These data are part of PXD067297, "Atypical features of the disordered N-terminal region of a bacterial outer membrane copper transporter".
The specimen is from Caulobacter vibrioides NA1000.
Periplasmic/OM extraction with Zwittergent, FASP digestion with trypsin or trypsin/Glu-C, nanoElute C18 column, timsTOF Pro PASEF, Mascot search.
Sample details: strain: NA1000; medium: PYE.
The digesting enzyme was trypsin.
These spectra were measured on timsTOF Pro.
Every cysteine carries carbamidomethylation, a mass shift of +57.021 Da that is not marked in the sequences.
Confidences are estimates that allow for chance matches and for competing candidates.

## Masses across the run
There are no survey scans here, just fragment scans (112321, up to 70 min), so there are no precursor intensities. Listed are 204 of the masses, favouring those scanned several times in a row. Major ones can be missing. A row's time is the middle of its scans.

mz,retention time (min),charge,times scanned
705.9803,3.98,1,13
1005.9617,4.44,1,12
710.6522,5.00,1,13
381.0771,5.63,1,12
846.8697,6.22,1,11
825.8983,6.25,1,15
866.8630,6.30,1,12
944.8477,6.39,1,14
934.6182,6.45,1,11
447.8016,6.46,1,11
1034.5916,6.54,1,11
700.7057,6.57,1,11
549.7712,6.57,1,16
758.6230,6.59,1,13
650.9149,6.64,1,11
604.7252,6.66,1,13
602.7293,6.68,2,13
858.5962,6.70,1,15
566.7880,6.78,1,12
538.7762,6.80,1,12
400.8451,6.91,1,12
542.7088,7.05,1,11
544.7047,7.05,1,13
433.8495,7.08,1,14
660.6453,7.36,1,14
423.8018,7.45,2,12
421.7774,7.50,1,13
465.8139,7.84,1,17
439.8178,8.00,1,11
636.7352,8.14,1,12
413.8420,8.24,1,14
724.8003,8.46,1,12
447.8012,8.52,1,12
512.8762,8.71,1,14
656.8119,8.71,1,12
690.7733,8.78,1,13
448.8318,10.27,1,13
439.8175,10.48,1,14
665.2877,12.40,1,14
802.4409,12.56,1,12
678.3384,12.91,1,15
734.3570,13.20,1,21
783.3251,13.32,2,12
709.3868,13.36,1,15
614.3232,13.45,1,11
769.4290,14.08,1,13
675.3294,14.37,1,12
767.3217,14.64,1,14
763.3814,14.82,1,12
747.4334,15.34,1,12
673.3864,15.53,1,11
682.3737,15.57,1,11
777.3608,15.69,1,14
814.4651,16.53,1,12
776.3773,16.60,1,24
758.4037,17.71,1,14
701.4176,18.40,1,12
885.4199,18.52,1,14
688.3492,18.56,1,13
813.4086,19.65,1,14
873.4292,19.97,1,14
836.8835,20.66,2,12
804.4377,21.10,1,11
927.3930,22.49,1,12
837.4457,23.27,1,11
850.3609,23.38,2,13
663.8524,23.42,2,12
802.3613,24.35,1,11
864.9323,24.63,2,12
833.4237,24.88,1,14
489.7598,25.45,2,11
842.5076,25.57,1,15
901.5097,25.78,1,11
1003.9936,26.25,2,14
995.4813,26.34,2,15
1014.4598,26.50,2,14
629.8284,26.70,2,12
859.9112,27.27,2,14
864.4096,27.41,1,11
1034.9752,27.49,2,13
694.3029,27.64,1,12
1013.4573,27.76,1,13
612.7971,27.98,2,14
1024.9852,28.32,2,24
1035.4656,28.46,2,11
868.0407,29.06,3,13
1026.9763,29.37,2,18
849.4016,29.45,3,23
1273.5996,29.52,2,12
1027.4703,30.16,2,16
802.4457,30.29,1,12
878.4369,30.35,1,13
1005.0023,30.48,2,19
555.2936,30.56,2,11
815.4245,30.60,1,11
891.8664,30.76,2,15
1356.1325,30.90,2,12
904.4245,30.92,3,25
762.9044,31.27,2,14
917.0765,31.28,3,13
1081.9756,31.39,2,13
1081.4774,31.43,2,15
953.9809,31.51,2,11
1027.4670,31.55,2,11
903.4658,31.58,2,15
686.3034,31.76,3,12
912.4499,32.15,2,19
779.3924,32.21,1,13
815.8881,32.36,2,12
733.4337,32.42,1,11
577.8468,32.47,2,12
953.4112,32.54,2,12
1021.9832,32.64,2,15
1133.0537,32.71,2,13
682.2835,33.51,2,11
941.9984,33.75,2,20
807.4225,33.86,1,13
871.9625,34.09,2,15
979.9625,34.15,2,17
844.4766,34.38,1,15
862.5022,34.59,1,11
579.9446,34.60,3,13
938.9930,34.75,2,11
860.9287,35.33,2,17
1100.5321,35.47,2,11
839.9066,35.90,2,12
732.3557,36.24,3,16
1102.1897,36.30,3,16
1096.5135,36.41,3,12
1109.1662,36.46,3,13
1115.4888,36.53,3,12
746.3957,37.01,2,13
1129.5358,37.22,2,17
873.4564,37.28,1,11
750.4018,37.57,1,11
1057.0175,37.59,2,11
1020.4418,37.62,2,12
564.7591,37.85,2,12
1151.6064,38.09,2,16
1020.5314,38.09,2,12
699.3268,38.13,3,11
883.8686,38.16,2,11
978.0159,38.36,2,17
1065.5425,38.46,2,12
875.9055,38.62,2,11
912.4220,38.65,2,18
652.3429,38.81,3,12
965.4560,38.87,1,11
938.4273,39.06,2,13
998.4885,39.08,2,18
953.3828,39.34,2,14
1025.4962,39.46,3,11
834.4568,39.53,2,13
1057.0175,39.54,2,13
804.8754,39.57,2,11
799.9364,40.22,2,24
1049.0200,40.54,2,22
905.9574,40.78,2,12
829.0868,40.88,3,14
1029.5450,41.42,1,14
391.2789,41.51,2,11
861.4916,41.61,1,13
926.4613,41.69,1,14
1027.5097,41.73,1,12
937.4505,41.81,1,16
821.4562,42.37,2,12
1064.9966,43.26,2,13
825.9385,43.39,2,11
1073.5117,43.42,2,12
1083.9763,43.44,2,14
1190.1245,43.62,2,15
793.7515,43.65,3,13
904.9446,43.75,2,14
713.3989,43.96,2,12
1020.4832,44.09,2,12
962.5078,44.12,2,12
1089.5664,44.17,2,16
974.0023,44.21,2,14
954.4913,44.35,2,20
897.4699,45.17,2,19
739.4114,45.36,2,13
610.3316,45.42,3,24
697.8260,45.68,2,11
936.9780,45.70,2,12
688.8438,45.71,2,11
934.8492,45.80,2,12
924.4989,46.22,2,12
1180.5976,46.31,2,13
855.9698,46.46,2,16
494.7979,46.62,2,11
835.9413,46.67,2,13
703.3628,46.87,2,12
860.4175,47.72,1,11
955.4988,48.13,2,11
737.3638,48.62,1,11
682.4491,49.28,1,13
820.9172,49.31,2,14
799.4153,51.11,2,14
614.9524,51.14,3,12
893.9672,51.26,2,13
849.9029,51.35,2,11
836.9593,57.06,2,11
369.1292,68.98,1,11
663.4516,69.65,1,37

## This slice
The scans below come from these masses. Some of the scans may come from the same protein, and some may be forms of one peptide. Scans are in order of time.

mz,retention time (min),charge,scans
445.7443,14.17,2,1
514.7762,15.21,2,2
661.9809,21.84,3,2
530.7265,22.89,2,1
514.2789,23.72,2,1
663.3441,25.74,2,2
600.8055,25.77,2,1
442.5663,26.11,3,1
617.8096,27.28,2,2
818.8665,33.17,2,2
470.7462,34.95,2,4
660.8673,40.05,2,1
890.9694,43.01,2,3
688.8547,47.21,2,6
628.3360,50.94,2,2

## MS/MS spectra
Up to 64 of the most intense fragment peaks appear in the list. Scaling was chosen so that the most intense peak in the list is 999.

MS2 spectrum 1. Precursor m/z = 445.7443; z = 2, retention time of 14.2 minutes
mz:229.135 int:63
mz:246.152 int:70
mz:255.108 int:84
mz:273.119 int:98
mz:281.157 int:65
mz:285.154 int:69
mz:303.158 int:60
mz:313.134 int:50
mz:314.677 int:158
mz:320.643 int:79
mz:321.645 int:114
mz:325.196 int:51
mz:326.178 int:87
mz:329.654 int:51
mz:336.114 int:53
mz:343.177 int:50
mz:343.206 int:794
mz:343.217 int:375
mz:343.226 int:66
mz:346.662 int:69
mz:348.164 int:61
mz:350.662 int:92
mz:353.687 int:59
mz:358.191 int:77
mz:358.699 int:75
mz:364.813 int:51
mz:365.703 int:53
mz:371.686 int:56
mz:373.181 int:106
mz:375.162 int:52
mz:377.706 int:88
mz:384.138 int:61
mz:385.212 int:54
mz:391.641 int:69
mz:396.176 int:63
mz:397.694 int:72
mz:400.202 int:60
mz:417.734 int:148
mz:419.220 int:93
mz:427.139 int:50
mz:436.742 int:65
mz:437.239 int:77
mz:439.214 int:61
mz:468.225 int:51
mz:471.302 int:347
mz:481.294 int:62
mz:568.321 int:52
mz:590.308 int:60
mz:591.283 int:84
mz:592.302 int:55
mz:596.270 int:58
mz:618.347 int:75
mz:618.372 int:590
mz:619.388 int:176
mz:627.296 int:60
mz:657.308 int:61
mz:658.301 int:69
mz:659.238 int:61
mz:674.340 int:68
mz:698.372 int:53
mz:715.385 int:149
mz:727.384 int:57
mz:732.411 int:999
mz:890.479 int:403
Best candidate: GTNFKPAR
Certainty: almost certain, 99%
Explained peaks:
- y(2), 246.152
- y(3), 343.206
- y(4), 471.302
- y(5), 618.372
- y(6), 732.411
- b(3), 273.119
- y(3)-H2O, 325.196
- y(3)-NH3, 326.178
- y(6)-NH3, 715.385
- y(6)-NH3^2, 358.191
- b(3)-H2O, 255.108
- b(7)-H2O, 698.372
- prec-H2O^2, 436.742
- prec-NH3^2, 437.239
- prec, 890.479

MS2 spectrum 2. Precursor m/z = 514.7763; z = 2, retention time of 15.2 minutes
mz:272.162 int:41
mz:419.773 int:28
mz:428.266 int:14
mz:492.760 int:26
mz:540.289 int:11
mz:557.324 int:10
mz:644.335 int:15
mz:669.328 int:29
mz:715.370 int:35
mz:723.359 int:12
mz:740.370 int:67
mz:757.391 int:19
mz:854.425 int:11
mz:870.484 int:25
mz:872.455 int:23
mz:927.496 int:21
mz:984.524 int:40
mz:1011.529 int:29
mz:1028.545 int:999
Best candidate: TGLAEERPR
Certainty: almost certain, 99%
Explained peaks:
- y(3), 428.266
- y(4), 557.324
- y(7), 870.484
- y(8), 927.496
- b(3), 272.162
- b(7), 757.391
- b(8), 854.425
- y(4)-NH3, 540.289
- y(5)-NH3, 669.328
- b(7)-NH3, 740.370

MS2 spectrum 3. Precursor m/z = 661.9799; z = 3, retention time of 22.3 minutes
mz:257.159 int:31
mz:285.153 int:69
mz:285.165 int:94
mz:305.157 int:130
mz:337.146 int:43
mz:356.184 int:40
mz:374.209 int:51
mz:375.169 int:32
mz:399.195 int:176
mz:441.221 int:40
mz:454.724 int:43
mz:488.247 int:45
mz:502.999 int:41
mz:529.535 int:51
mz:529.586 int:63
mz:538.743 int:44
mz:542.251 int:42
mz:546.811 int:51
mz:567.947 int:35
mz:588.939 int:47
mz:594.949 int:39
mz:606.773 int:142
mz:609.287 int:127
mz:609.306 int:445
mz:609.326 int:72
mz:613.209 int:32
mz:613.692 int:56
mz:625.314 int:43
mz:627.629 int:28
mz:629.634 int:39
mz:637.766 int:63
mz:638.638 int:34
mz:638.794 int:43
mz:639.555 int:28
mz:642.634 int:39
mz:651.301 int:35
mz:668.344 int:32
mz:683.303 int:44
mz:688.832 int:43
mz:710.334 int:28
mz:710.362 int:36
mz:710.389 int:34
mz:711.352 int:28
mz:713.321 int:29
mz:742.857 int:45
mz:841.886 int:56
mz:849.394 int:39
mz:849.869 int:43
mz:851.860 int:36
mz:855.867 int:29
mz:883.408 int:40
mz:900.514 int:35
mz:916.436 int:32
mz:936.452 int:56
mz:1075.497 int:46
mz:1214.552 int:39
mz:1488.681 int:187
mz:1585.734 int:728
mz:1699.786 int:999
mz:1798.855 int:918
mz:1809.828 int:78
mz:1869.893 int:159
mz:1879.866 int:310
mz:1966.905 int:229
Best candidate: NAVNPYLHSDYTPAHRE
Certainty: almost certain, 99%
Explained peaks:
- y(3), 441.221
- y(5), 609.306
- y(5)^2, 305.157
- y(6), 710.362
- y(9), 1075.497
- y(10)^2, 606.773
- y(12), 1488.681
- y(13), 1585.734
- y(14), 1699.786
- y(15), 1798.855
- y(16), 1869.893
- b(3), 285.153
- b(4), 399.195
- y(14)-NH3^2, 841.886
- a(3), 257.159
- PYL internal, 374.209
- NPY internal, 375.169
- NPYL internal, 488.247
- PYLHSD internal, 713.321

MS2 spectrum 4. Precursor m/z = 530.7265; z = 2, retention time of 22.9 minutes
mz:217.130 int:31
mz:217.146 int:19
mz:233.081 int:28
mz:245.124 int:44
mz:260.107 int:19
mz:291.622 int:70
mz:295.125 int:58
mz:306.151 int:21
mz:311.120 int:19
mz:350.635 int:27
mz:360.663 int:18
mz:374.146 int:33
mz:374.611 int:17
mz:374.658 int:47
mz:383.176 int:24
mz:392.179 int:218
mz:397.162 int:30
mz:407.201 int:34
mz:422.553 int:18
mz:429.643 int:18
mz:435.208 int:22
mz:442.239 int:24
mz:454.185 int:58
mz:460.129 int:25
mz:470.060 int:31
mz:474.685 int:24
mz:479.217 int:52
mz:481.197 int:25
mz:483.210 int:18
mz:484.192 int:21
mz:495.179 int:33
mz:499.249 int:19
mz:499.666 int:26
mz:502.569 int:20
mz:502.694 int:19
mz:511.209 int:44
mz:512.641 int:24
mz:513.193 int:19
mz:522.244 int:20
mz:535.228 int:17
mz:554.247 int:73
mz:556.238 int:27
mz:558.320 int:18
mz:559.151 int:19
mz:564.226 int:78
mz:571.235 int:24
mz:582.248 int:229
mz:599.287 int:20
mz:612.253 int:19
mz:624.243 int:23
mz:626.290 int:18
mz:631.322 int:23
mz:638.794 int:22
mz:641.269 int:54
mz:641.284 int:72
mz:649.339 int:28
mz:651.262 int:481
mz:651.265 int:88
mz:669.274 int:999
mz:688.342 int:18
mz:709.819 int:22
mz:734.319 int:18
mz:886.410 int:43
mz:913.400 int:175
Best candidate: HMQGGASPFE
Certainty: almost certain, 99%
Explained peaks:
- y(2), 295.125
- y(3), 392.179
- y(4), 479.217
- b(3), 397.162
- b(4), 454.185
- b(5), 511.209
- b(6), 582.248
- b(6)^2, 291.622
- b(7), 669.274
- b(9), 913.400
- b(6)-H2O, 564.226
- b(7)-H2O, 651.265
- b(8)-H2O^2, 374.658
- a(5), 483.210
- a(6), 554.247
- a(7), 641.284
- MQ internal, 260.107
- MQGG internal, 374.146

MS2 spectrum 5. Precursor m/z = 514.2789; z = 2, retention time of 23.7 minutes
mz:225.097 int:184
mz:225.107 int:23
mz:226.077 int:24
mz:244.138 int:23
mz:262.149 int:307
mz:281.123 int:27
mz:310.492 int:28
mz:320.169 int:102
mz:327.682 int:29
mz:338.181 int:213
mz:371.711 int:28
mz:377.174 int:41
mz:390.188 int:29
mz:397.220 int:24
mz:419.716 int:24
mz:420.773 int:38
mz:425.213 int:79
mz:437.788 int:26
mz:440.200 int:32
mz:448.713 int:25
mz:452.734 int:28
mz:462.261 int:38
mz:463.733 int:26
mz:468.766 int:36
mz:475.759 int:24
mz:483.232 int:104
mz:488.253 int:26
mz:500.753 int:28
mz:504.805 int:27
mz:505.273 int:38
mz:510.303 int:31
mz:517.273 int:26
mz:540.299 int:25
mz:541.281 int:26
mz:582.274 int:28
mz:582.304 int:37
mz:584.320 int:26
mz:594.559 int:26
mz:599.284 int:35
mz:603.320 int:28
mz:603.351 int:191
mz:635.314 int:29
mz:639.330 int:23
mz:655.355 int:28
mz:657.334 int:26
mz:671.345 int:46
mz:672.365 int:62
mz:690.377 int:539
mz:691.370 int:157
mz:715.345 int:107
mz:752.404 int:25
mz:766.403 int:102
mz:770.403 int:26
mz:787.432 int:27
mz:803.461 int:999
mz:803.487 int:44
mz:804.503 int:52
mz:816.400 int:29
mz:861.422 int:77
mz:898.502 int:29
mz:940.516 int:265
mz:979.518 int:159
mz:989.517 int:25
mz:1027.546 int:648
Best candidate: SHLSLIDSR
Certainty: almost certain, 99%
Explained peaks:
- y(2), 262.149
- y(3), 377.174
- y(5), 603.351
- y(6), 690.377
- y(7), 803.461
- y(8), 940.516
- b(2), 225.097
- b(3), 338.181
- b(4), 425.213
- b(7), 766.403
- y(2)-H2O, 244.138
- y(6)-H2O, 672.365
- b(3)-H2O, 320.169
- a(4), 397.220
- prec-H2O^2, 505.273
- prec, 1027.546

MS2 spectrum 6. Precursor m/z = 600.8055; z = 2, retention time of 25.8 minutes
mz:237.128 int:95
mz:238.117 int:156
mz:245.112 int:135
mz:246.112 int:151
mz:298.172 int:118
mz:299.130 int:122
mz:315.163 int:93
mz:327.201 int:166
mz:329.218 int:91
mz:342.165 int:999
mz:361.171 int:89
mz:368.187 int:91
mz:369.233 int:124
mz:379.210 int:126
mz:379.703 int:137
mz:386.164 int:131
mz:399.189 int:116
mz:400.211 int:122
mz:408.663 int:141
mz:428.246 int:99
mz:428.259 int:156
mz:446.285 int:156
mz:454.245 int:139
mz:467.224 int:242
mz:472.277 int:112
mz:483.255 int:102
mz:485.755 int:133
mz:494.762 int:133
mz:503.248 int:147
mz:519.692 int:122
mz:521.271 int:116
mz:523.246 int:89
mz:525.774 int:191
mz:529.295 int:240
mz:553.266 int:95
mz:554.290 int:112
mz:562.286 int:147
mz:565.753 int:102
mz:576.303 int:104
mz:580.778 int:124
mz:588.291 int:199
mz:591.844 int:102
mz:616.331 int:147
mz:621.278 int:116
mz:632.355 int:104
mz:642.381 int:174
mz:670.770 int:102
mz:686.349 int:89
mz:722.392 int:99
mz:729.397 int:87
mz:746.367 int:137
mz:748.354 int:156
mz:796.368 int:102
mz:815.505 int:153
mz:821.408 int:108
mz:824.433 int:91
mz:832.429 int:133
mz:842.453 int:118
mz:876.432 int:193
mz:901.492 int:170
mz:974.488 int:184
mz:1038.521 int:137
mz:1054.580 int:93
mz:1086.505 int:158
Best candidate: SAVLTGSAATPPE
Certainty: more likely than not, 75%
Alternatives: other [less likely, 25%]
Explained peaks:
- y(2), 245.112
- y(3), 342.165
- b(5), 472.277
- b(6), 529.295
- b(7), 616.331

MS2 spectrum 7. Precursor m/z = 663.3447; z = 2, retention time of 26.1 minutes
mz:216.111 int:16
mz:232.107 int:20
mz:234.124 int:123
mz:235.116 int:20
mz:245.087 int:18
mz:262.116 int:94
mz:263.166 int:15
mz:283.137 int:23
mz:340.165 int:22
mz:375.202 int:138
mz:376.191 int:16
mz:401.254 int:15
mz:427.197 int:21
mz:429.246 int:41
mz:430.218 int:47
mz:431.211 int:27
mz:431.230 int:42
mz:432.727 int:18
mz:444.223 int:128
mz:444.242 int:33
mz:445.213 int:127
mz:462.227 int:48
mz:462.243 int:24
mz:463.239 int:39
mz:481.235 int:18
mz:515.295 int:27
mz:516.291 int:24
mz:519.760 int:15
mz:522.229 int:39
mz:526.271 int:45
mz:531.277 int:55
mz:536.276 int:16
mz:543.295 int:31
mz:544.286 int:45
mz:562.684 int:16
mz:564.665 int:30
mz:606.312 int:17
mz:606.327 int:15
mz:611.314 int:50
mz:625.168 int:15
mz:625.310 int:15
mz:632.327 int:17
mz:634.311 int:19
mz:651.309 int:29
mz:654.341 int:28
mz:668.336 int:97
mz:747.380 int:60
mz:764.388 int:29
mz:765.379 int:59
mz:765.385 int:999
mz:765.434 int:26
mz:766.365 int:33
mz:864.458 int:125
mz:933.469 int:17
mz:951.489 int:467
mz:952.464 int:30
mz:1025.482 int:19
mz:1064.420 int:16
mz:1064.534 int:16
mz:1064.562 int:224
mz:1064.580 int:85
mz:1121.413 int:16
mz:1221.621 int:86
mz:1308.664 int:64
Best candidate: NFISVPHTEGPK
Certainty: almost certain, 99%
Explained peaks:
- y(5), 531.277
- y(6), 668.336
- y(7), 765.385
- y(8), 864.458
- y(8)^2, 432.727
- y(9), 951.489
- y(10), 1064.580
- y(11)^2, 606.327
- b(2), 262.116
- b(3), 375.202
- b(4), 462.227
- y(6)-NH3, 651.309
- y(7)-H2O, 747.380
- y(9)-H2O, 933.469
- b(4)-H2O, 444.223
- b(4)-NH3, 445.213
- b(5)-H2O, 543.295
- b(5)-NH3, 544.286
- b(10)-H2O, 1064.534
- a(2), 234.124
- prec-H2O^2, 654.341
- PHTEG internal, 522.229

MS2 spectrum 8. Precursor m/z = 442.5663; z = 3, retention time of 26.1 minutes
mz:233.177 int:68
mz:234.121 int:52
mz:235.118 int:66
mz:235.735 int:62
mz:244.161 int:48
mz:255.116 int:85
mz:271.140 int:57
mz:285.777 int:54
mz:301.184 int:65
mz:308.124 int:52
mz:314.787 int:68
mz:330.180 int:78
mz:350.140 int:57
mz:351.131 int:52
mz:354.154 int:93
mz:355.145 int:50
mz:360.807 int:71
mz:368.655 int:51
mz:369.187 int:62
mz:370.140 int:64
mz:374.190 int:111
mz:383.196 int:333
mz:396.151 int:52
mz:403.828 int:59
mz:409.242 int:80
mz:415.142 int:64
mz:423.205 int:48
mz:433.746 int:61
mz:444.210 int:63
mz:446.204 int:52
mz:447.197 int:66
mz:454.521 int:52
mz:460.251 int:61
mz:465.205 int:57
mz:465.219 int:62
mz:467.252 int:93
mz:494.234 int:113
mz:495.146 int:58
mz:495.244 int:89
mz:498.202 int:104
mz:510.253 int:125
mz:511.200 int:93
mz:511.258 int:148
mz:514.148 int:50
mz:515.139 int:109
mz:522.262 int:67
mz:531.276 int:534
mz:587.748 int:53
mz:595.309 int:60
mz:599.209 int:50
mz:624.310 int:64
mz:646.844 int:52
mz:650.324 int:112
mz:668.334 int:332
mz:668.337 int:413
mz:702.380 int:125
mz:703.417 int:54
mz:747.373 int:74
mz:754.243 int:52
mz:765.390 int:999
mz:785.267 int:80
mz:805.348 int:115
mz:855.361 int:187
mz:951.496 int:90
The same neutral mass as scan 7, in a different charge state and at about the same time. Recurring here: scan 7's y(5), y(6), y(7) and y(9).
Best candidate: NFISVPHTEGPK
Certainty: highly likely, 85%
Alternatives: other [less likely, 15%]
Explained peaks:
- y(3), 301.184
- y(5), 531.276
- y(6), 668.337
- y(7), 765.390
- y(7)^2, 383.196
- y(9), 951.496
- y(6)-H2O, 650.324
- y(7)-H2O, 747.373
- y(7)-H2O^2, 374.190
- a(2), 234.121
- PH internal, 235.118

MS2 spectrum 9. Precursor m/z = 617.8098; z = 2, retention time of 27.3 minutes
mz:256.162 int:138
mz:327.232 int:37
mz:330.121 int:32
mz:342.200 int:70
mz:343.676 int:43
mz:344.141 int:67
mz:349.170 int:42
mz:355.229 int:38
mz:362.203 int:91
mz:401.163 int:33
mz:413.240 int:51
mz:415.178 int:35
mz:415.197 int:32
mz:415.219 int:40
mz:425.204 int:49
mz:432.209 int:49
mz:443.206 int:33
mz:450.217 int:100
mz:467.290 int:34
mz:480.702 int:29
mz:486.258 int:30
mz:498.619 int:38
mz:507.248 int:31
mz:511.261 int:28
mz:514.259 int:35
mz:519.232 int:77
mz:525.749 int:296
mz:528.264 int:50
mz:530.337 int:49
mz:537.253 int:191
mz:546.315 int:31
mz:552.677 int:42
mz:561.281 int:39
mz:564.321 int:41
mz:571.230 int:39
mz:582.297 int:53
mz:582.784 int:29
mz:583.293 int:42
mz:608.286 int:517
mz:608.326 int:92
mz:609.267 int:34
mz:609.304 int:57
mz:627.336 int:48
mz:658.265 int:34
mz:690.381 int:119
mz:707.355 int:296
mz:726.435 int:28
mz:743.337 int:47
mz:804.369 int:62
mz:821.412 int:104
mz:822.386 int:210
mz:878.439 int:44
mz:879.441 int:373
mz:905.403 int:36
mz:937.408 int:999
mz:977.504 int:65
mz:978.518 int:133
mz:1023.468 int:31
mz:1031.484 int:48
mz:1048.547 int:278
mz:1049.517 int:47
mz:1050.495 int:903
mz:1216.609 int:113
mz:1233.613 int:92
Best candidate: ALLDDVASTSDK
Certainty: almost certain, 99%
Explained peaks:
- y(3), 349.170
- y(4), 450.217
- y(5), 537.253
- y(6), 608.286
- y(7), 707.355
- y(8), 822.386
- y(9), 937.408
- y(10), 1050.495
- y(10)^2, 525.749
- y(11)^2, 582.297
- b(4), 413.240
- b(5), 528.264
- b(6), 627.336
- y(4)-H2O, 432.209
- y(5)-H2O, 519.232
- y(8)-H2O, 804.369
- prec-NH3^2, 609.304
- LLD internal, 342.200
- DDVA internal, 401.163

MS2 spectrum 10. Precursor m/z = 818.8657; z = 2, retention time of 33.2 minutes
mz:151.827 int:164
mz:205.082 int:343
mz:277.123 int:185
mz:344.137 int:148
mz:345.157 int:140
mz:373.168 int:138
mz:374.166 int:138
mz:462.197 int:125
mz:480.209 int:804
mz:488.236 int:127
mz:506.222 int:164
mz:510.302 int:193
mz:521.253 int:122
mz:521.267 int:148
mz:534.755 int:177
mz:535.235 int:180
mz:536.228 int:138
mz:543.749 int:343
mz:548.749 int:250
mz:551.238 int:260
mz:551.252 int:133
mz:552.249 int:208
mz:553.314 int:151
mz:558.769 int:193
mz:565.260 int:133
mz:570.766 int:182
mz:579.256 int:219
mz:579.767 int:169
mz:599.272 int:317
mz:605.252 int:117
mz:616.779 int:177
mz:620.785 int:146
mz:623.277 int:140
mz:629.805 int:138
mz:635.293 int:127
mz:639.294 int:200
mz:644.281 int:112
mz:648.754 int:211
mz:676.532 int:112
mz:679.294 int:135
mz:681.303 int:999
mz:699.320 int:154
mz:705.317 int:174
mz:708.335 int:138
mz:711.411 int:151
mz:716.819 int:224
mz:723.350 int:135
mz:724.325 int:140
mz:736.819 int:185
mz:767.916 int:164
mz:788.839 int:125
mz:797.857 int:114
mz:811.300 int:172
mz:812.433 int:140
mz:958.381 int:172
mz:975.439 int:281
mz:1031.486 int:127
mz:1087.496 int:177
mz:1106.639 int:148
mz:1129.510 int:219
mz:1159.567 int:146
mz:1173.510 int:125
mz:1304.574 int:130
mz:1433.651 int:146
Best candidate: DLHVGADYSQAFGAGE
Certainty: less likely, 35%
Alternatives: other [more likely than not, 65%]
Explained peaks:
- y(2), 205.082
- y(5), 480.209
- y(6), 551.252
- y(7), 679.294
- b(7), 708.335
- b(10)^2, 543.749
- b(11)^2, 579.256
- b(12), 1304.574
- b(13)^2, 681.303
- b(14)^2, 716.819
- y(5)-H2O, 462.197
- b(10)-NH3^2, 535.235
- b(12)-NH3^2, 644.281
- b(15)-NH3^2, 736.819

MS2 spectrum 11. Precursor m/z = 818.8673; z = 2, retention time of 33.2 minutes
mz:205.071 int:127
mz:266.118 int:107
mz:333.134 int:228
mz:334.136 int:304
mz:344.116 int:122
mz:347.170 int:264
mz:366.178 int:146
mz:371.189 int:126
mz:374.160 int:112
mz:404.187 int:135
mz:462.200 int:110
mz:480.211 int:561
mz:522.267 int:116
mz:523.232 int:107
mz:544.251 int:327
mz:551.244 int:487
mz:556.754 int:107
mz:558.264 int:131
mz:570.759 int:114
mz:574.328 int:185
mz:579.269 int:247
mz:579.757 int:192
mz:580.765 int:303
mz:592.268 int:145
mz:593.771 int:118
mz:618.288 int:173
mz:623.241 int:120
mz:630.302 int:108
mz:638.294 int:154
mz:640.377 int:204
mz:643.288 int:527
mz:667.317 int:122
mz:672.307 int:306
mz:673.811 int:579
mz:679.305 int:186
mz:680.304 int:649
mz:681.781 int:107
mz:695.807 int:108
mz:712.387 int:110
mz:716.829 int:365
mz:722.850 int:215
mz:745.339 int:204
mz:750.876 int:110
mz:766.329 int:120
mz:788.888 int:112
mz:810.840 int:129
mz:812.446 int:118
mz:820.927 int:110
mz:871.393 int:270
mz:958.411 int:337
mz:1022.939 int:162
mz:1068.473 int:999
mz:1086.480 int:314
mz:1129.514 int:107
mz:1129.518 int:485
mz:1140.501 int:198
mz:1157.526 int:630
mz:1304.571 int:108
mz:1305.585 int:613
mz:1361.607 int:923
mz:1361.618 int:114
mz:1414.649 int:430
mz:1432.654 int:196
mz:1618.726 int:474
Best candidate: DLHVGADYSQAFGAGE
Certainty: almost certain, 99%
Explained peaks:
- y(4), 333.134
- y(5), 480.211
- y(6), 551.244
- y(7), 679.305
- y(8), 766.329
- b(3), 366.178
- b(5), 522.267
- b(8), 871.393
- b(9), 958.411
- b(10), 1086.480
- b(11), 1157.526
- b(11)^2, 579.269
- b(12), 1304.571
- b(13), 1361.607
- b(14), 1432.654
- b(14)^2, 716.829
- b(15)^2, 745.339
- y(5)-H2O, 462.200
- y(14)-H2O^2, 695.807
- b(10)-H2O, 1068.473
- b(11)-NH3, 1140.501
- b(11)-NH3^2, 570.759
- b(13)-H2O^2, 672.307
- b(14)-H2O, 1414.649
- QAF internal, 347.170

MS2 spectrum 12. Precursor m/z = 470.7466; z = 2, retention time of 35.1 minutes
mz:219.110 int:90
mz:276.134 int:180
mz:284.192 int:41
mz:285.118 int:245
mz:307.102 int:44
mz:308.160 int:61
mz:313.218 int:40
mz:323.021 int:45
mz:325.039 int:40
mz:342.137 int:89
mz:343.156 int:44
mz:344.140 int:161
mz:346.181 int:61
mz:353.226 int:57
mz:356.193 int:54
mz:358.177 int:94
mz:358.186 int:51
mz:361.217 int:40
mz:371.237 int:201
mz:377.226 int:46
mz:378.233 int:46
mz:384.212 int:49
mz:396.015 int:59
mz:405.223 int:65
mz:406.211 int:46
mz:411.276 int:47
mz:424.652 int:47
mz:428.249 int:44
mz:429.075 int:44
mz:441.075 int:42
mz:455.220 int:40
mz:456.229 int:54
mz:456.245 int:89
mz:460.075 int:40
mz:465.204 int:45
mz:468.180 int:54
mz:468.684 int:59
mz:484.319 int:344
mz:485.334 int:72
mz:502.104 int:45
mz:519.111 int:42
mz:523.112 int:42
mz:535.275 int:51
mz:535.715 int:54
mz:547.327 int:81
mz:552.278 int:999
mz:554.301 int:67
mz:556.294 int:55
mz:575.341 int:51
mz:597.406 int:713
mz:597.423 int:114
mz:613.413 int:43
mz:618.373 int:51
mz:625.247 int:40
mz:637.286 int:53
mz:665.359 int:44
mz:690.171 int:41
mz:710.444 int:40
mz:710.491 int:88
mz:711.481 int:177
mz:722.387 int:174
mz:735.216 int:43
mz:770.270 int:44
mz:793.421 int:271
Best candidate: FAGLPLGHE
Certainty: almost certain, 99%
Explained peaks:
- y(2), 285.118
- y(3), 342.137
- y(4), 455.220
- y(5), 552.278
- y(6), 665.359
- y(7), 722.387
- b(2), 219.110
- b(3), 276.134
- b(8), 793.421
- PLGH internal, 405.223

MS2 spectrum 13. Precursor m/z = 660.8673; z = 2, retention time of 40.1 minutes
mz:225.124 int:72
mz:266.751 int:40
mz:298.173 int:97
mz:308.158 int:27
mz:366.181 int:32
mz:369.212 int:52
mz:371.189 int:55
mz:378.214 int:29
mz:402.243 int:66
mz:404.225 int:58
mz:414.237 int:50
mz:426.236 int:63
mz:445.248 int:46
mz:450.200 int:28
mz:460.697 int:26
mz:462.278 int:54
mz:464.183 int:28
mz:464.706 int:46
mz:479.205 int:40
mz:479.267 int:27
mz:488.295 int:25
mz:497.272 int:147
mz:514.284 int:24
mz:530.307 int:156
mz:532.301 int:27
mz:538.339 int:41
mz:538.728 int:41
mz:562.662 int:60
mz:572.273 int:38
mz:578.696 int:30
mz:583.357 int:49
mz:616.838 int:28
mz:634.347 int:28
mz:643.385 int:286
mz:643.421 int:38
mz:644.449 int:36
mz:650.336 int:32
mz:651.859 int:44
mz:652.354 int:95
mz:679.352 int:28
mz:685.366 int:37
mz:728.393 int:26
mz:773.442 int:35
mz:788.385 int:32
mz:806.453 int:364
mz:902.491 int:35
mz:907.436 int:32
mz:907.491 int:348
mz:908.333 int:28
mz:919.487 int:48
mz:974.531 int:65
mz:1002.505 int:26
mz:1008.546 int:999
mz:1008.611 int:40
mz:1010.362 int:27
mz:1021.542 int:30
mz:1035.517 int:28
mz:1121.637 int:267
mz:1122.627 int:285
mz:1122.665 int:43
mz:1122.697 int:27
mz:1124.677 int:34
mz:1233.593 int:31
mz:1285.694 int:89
Best candidate: AQLTTYLQNLR
Certainty: almost certain, 99%
Explained peaks:
- y(3), 402.243
- y(4), 530.307
- y(5), 643.385
- y(6), 806.453
- y(7), 907.491
- y(8), 1008.546
- y(9), 1121.637
- b(4), 414.237
- b(8), 919.487
- y(7)-H2O^2, 445.248
- y(10)-NH3^2, 616.838
- b(5)-H2O, 497.272
- prec-H2O^2, 651.859
- prec-NH3^2, 652.354

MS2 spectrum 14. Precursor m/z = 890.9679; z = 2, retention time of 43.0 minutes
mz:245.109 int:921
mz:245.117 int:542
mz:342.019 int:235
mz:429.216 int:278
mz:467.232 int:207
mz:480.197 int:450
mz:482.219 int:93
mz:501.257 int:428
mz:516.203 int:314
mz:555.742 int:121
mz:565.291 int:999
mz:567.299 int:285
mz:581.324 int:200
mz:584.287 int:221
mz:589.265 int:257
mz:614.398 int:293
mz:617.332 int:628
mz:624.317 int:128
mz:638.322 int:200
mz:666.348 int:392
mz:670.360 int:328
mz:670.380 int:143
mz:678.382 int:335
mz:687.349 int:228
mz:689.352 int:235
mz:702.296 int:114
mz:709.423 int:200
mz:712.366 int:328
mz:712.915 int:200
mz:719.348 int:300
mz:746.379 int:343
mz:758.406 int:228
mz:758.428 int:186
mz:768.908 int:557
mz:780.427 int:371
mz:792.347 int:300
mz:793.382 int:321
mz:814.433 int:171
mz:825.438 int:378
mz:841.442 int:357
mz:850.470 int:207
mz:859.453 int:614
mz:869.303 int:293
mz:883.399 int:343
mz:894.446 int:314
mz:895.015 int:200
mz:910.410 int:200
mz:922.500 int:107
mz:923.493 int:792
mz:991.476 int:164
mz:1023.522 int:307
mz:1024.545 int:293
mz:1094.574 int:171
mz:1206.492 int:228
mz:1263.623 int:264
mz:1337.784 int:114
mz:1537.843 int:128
Best candidate: SAVLTGSAATPPEGAILPE
Certainty: highly likely, 90%
Explained peaks:
- y(2), 245.117
- y(8), 825.438
- y(11), 1094.574
- b(9), 758.406
- b(10), 859.453
- b(10)-H2O, 841.442

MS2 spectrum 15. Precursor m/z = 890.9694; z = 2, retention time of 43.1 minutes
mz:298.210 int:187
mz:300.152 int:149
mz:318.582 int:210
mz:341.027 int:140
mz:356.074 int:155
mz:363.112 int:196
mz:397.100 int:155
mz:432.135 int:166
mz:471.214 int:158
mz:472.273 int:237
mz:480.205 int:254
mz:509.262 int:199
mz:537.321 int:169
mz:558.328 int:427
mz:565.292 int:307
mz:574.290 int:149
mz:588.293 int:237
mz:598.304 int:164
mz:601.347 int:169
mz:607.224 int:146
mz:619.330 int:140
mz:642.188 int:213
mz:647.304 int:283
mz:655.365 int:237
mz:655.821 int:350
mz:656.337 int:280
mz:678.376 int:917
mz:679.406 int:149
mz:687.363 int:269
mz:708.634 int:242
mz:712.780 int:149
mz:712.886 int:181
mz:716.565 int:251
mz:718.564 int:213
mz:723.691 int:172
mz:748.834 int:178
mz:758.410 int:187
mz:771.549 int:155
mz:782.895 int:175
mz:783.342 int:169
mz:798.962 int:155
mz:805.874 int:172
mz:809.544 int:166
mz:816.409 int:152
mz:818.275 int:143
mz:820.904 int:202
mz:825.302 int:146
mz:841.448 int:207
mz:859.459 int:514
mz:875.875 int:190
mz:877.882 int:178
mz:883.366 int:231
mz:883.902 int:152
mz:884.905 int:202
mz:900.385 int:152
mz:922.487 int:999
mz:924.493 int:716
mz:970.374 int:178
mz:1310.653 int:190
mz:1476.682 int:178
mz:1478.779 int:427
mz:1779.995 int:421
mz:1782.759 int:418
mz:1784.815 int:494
Best candidate: SAVLTGSAATPPEGAILPE
Certainty: more likely than not, 70%
Alternatives: other [less likely, 30%]
Explained peaks:
- y(9), 922.487
- b(5), 472.273
- b(8), 687.363
- b(9), 758.410
- b(10), 859.459
- b(15), 1310.653
- b(10)-H2O, 841.448

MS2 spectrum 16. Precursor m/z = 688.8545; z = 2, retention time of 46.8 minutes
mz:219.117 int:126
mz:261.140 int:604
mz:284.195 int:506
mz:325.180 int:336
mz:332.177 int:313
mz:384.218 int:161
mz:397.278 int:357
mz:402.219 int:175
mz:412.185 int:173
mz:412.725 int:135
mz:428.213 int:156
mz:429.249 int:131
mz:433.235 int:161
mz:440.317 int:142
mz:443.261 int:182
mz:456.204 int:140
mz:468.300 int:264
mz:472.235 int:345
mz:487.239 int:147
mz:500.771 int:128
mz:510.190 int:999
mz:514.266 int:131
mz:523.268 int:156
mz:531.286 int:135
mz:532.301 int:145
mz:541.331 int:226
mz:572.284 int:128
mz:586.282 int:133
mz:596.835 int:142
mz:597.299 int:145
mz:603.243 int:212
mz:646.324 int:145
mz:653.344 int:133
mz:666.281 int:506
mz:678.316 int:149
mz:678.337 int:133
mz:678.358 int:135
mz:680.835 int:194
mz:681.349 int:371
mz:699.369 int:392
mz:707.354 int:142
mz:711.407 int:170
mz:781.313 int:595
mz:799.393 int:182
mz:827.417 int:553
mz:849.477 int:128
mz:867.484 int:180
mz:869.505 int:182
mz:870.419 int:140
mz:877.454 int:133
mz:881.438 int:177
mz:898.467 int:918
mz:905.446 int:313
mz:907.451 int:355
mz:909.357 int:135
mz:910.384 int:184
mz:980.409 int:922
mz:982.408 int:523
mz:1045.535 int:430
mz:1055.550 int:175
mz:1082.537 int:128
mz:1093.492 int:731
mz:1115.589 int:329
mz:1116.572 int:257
Best candidate: VGQVSDIQAFALE
Certainty: almost certain, 99%
Explained peaks:
- y(2), 261.140
- y(3), 332.177
- y(6), 678.337
- b(4), 384.218
- b(6), 586.282
- b(7), 699.369
- b(8), 827.417
- b(9), 898.467
- b(10), 1045.535
- b(11), 1116.572
- b(7)-H2O, 681.349
- b(9)-NH3, 881.438
- DIQA internal, 428.213

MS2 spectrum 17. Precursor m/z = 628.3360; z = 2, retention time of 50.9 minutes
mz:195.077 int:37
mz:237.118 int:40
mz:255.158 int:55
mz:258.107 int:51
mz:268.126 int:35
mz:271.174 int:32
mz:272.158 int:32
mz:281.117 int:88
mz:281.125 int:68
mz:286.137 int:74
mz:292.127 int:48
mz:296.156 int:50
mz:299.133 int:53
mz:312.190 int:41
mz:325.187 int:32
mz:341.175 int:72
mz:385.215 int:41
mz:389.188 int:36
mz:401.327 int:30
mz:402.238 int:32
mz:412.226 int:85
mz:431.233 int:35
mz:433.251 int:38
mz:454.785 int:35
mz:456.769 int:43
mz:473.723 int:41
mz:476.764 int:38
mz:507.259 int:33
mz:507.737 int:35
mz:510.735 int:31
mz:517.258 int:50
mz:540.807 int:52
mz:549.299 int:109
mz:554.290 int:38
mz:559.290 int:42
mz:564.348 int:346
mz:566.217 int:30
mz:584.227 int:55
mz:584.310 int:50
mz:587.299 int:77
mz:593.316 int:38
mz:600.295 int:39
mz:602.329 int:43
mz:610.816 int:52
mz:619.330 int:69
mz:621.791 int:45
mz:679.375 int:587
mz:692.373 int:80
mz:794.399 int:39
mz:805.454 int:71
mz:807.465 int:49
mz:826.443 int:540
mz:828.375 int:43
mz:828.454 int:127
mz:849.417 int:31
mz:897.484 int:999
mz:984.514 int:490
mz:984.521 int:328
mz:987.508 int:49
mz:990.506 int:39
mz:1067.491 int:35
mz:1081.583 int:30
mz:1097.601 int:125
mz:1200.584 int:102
Best candidate: ASLSAFDYLIR
Certainty: almost certain, 99%
Explained peaks:
- y(4), 564.348
- y(5), 679.375
- y(6), 826.443
- y(7), 897.484
- y(8), 984.514
- y(9), 1097.601
- y(9)^2, 549.299
- b(3), 272.158
- y(2)-NH3, 271.174
- y(10)-NH3^2, 584.310
- b(4)-H2O, 341.175
- b(5)-H2O, 412.226
- b(6)-H2O, 559.290
- prec-H2O^2, 619.330

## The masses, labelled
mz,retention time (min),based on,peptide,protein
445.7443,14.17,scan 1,GTNFKPAR,parE
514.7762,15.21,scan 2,TGLAEERPR,mltG
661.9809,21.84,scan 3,NAVNPYLHSDYTPAHRE,sppA
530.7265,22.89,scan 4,HMQGGASPFE,sppA
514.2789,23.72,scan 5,SHLSLIDSR,"Acyl-CoA dehydrogenase, short-chain specific (A0A0H3C889)"
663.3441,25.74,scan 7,NFISVPHTEGPK,Thioredoxin reductase (A0A0H3CAI8)
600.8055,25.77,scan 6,SAVLTGSAATPPE (uncertain),"mltG, if the peptide is right"
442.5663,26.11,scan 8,NFISVPHTEGPK,Thioredoxin reductase (A0A0H3CAI8)
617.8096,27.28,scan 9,ALLDDVASTSDK,Thioredoxin reductase (A0A0H3CAI8)
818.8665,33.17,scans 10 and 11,DLHVGADYSQAFGAGE,sppA
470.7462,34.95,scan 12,FAGLPLGHE,Thioredoxin reductase (A0A0H3CAI8)
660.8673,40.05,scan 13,AQLTTYLQNLR,Thioredoxin reductase (A0A0H3CAI8)
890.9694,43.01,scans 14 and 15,SAVLTGSAATPPEGAILPE,mltG
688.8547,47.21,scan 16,VGQVSDIQAFALE,sppA
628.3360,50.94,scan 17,ASLSAFDYLIR,Thioredoxin reductase (A0A0H3CAI8)

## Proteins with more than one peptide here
- Scans 2 and 14: 2 peptides of Endolytic murein transglycosylase (mltG, A0A0H3C7B6). These scans cover residues 157-175 and 230-238 of its 366 residues. Scans 6 and 15 may belong here too.
- Scans 3, 4, 11 and 16: 4 peptides of Signal peptide peptidase A (sppA, A0A0H3C8B4). These scans cover residues 190-206, 257-269, 431-446 and 529-538 of its 594 residues. Scan 10 may belong here too.
- Scans 7, 8, 9, 12, 13 and 17: 5 peptides of Thioredoxin reductase (CCNA_03013, A0A0H3CAI8). These scans cover residues 8-18, 38-49, 77-85, 256-267 and 507-517 of its 527 residues.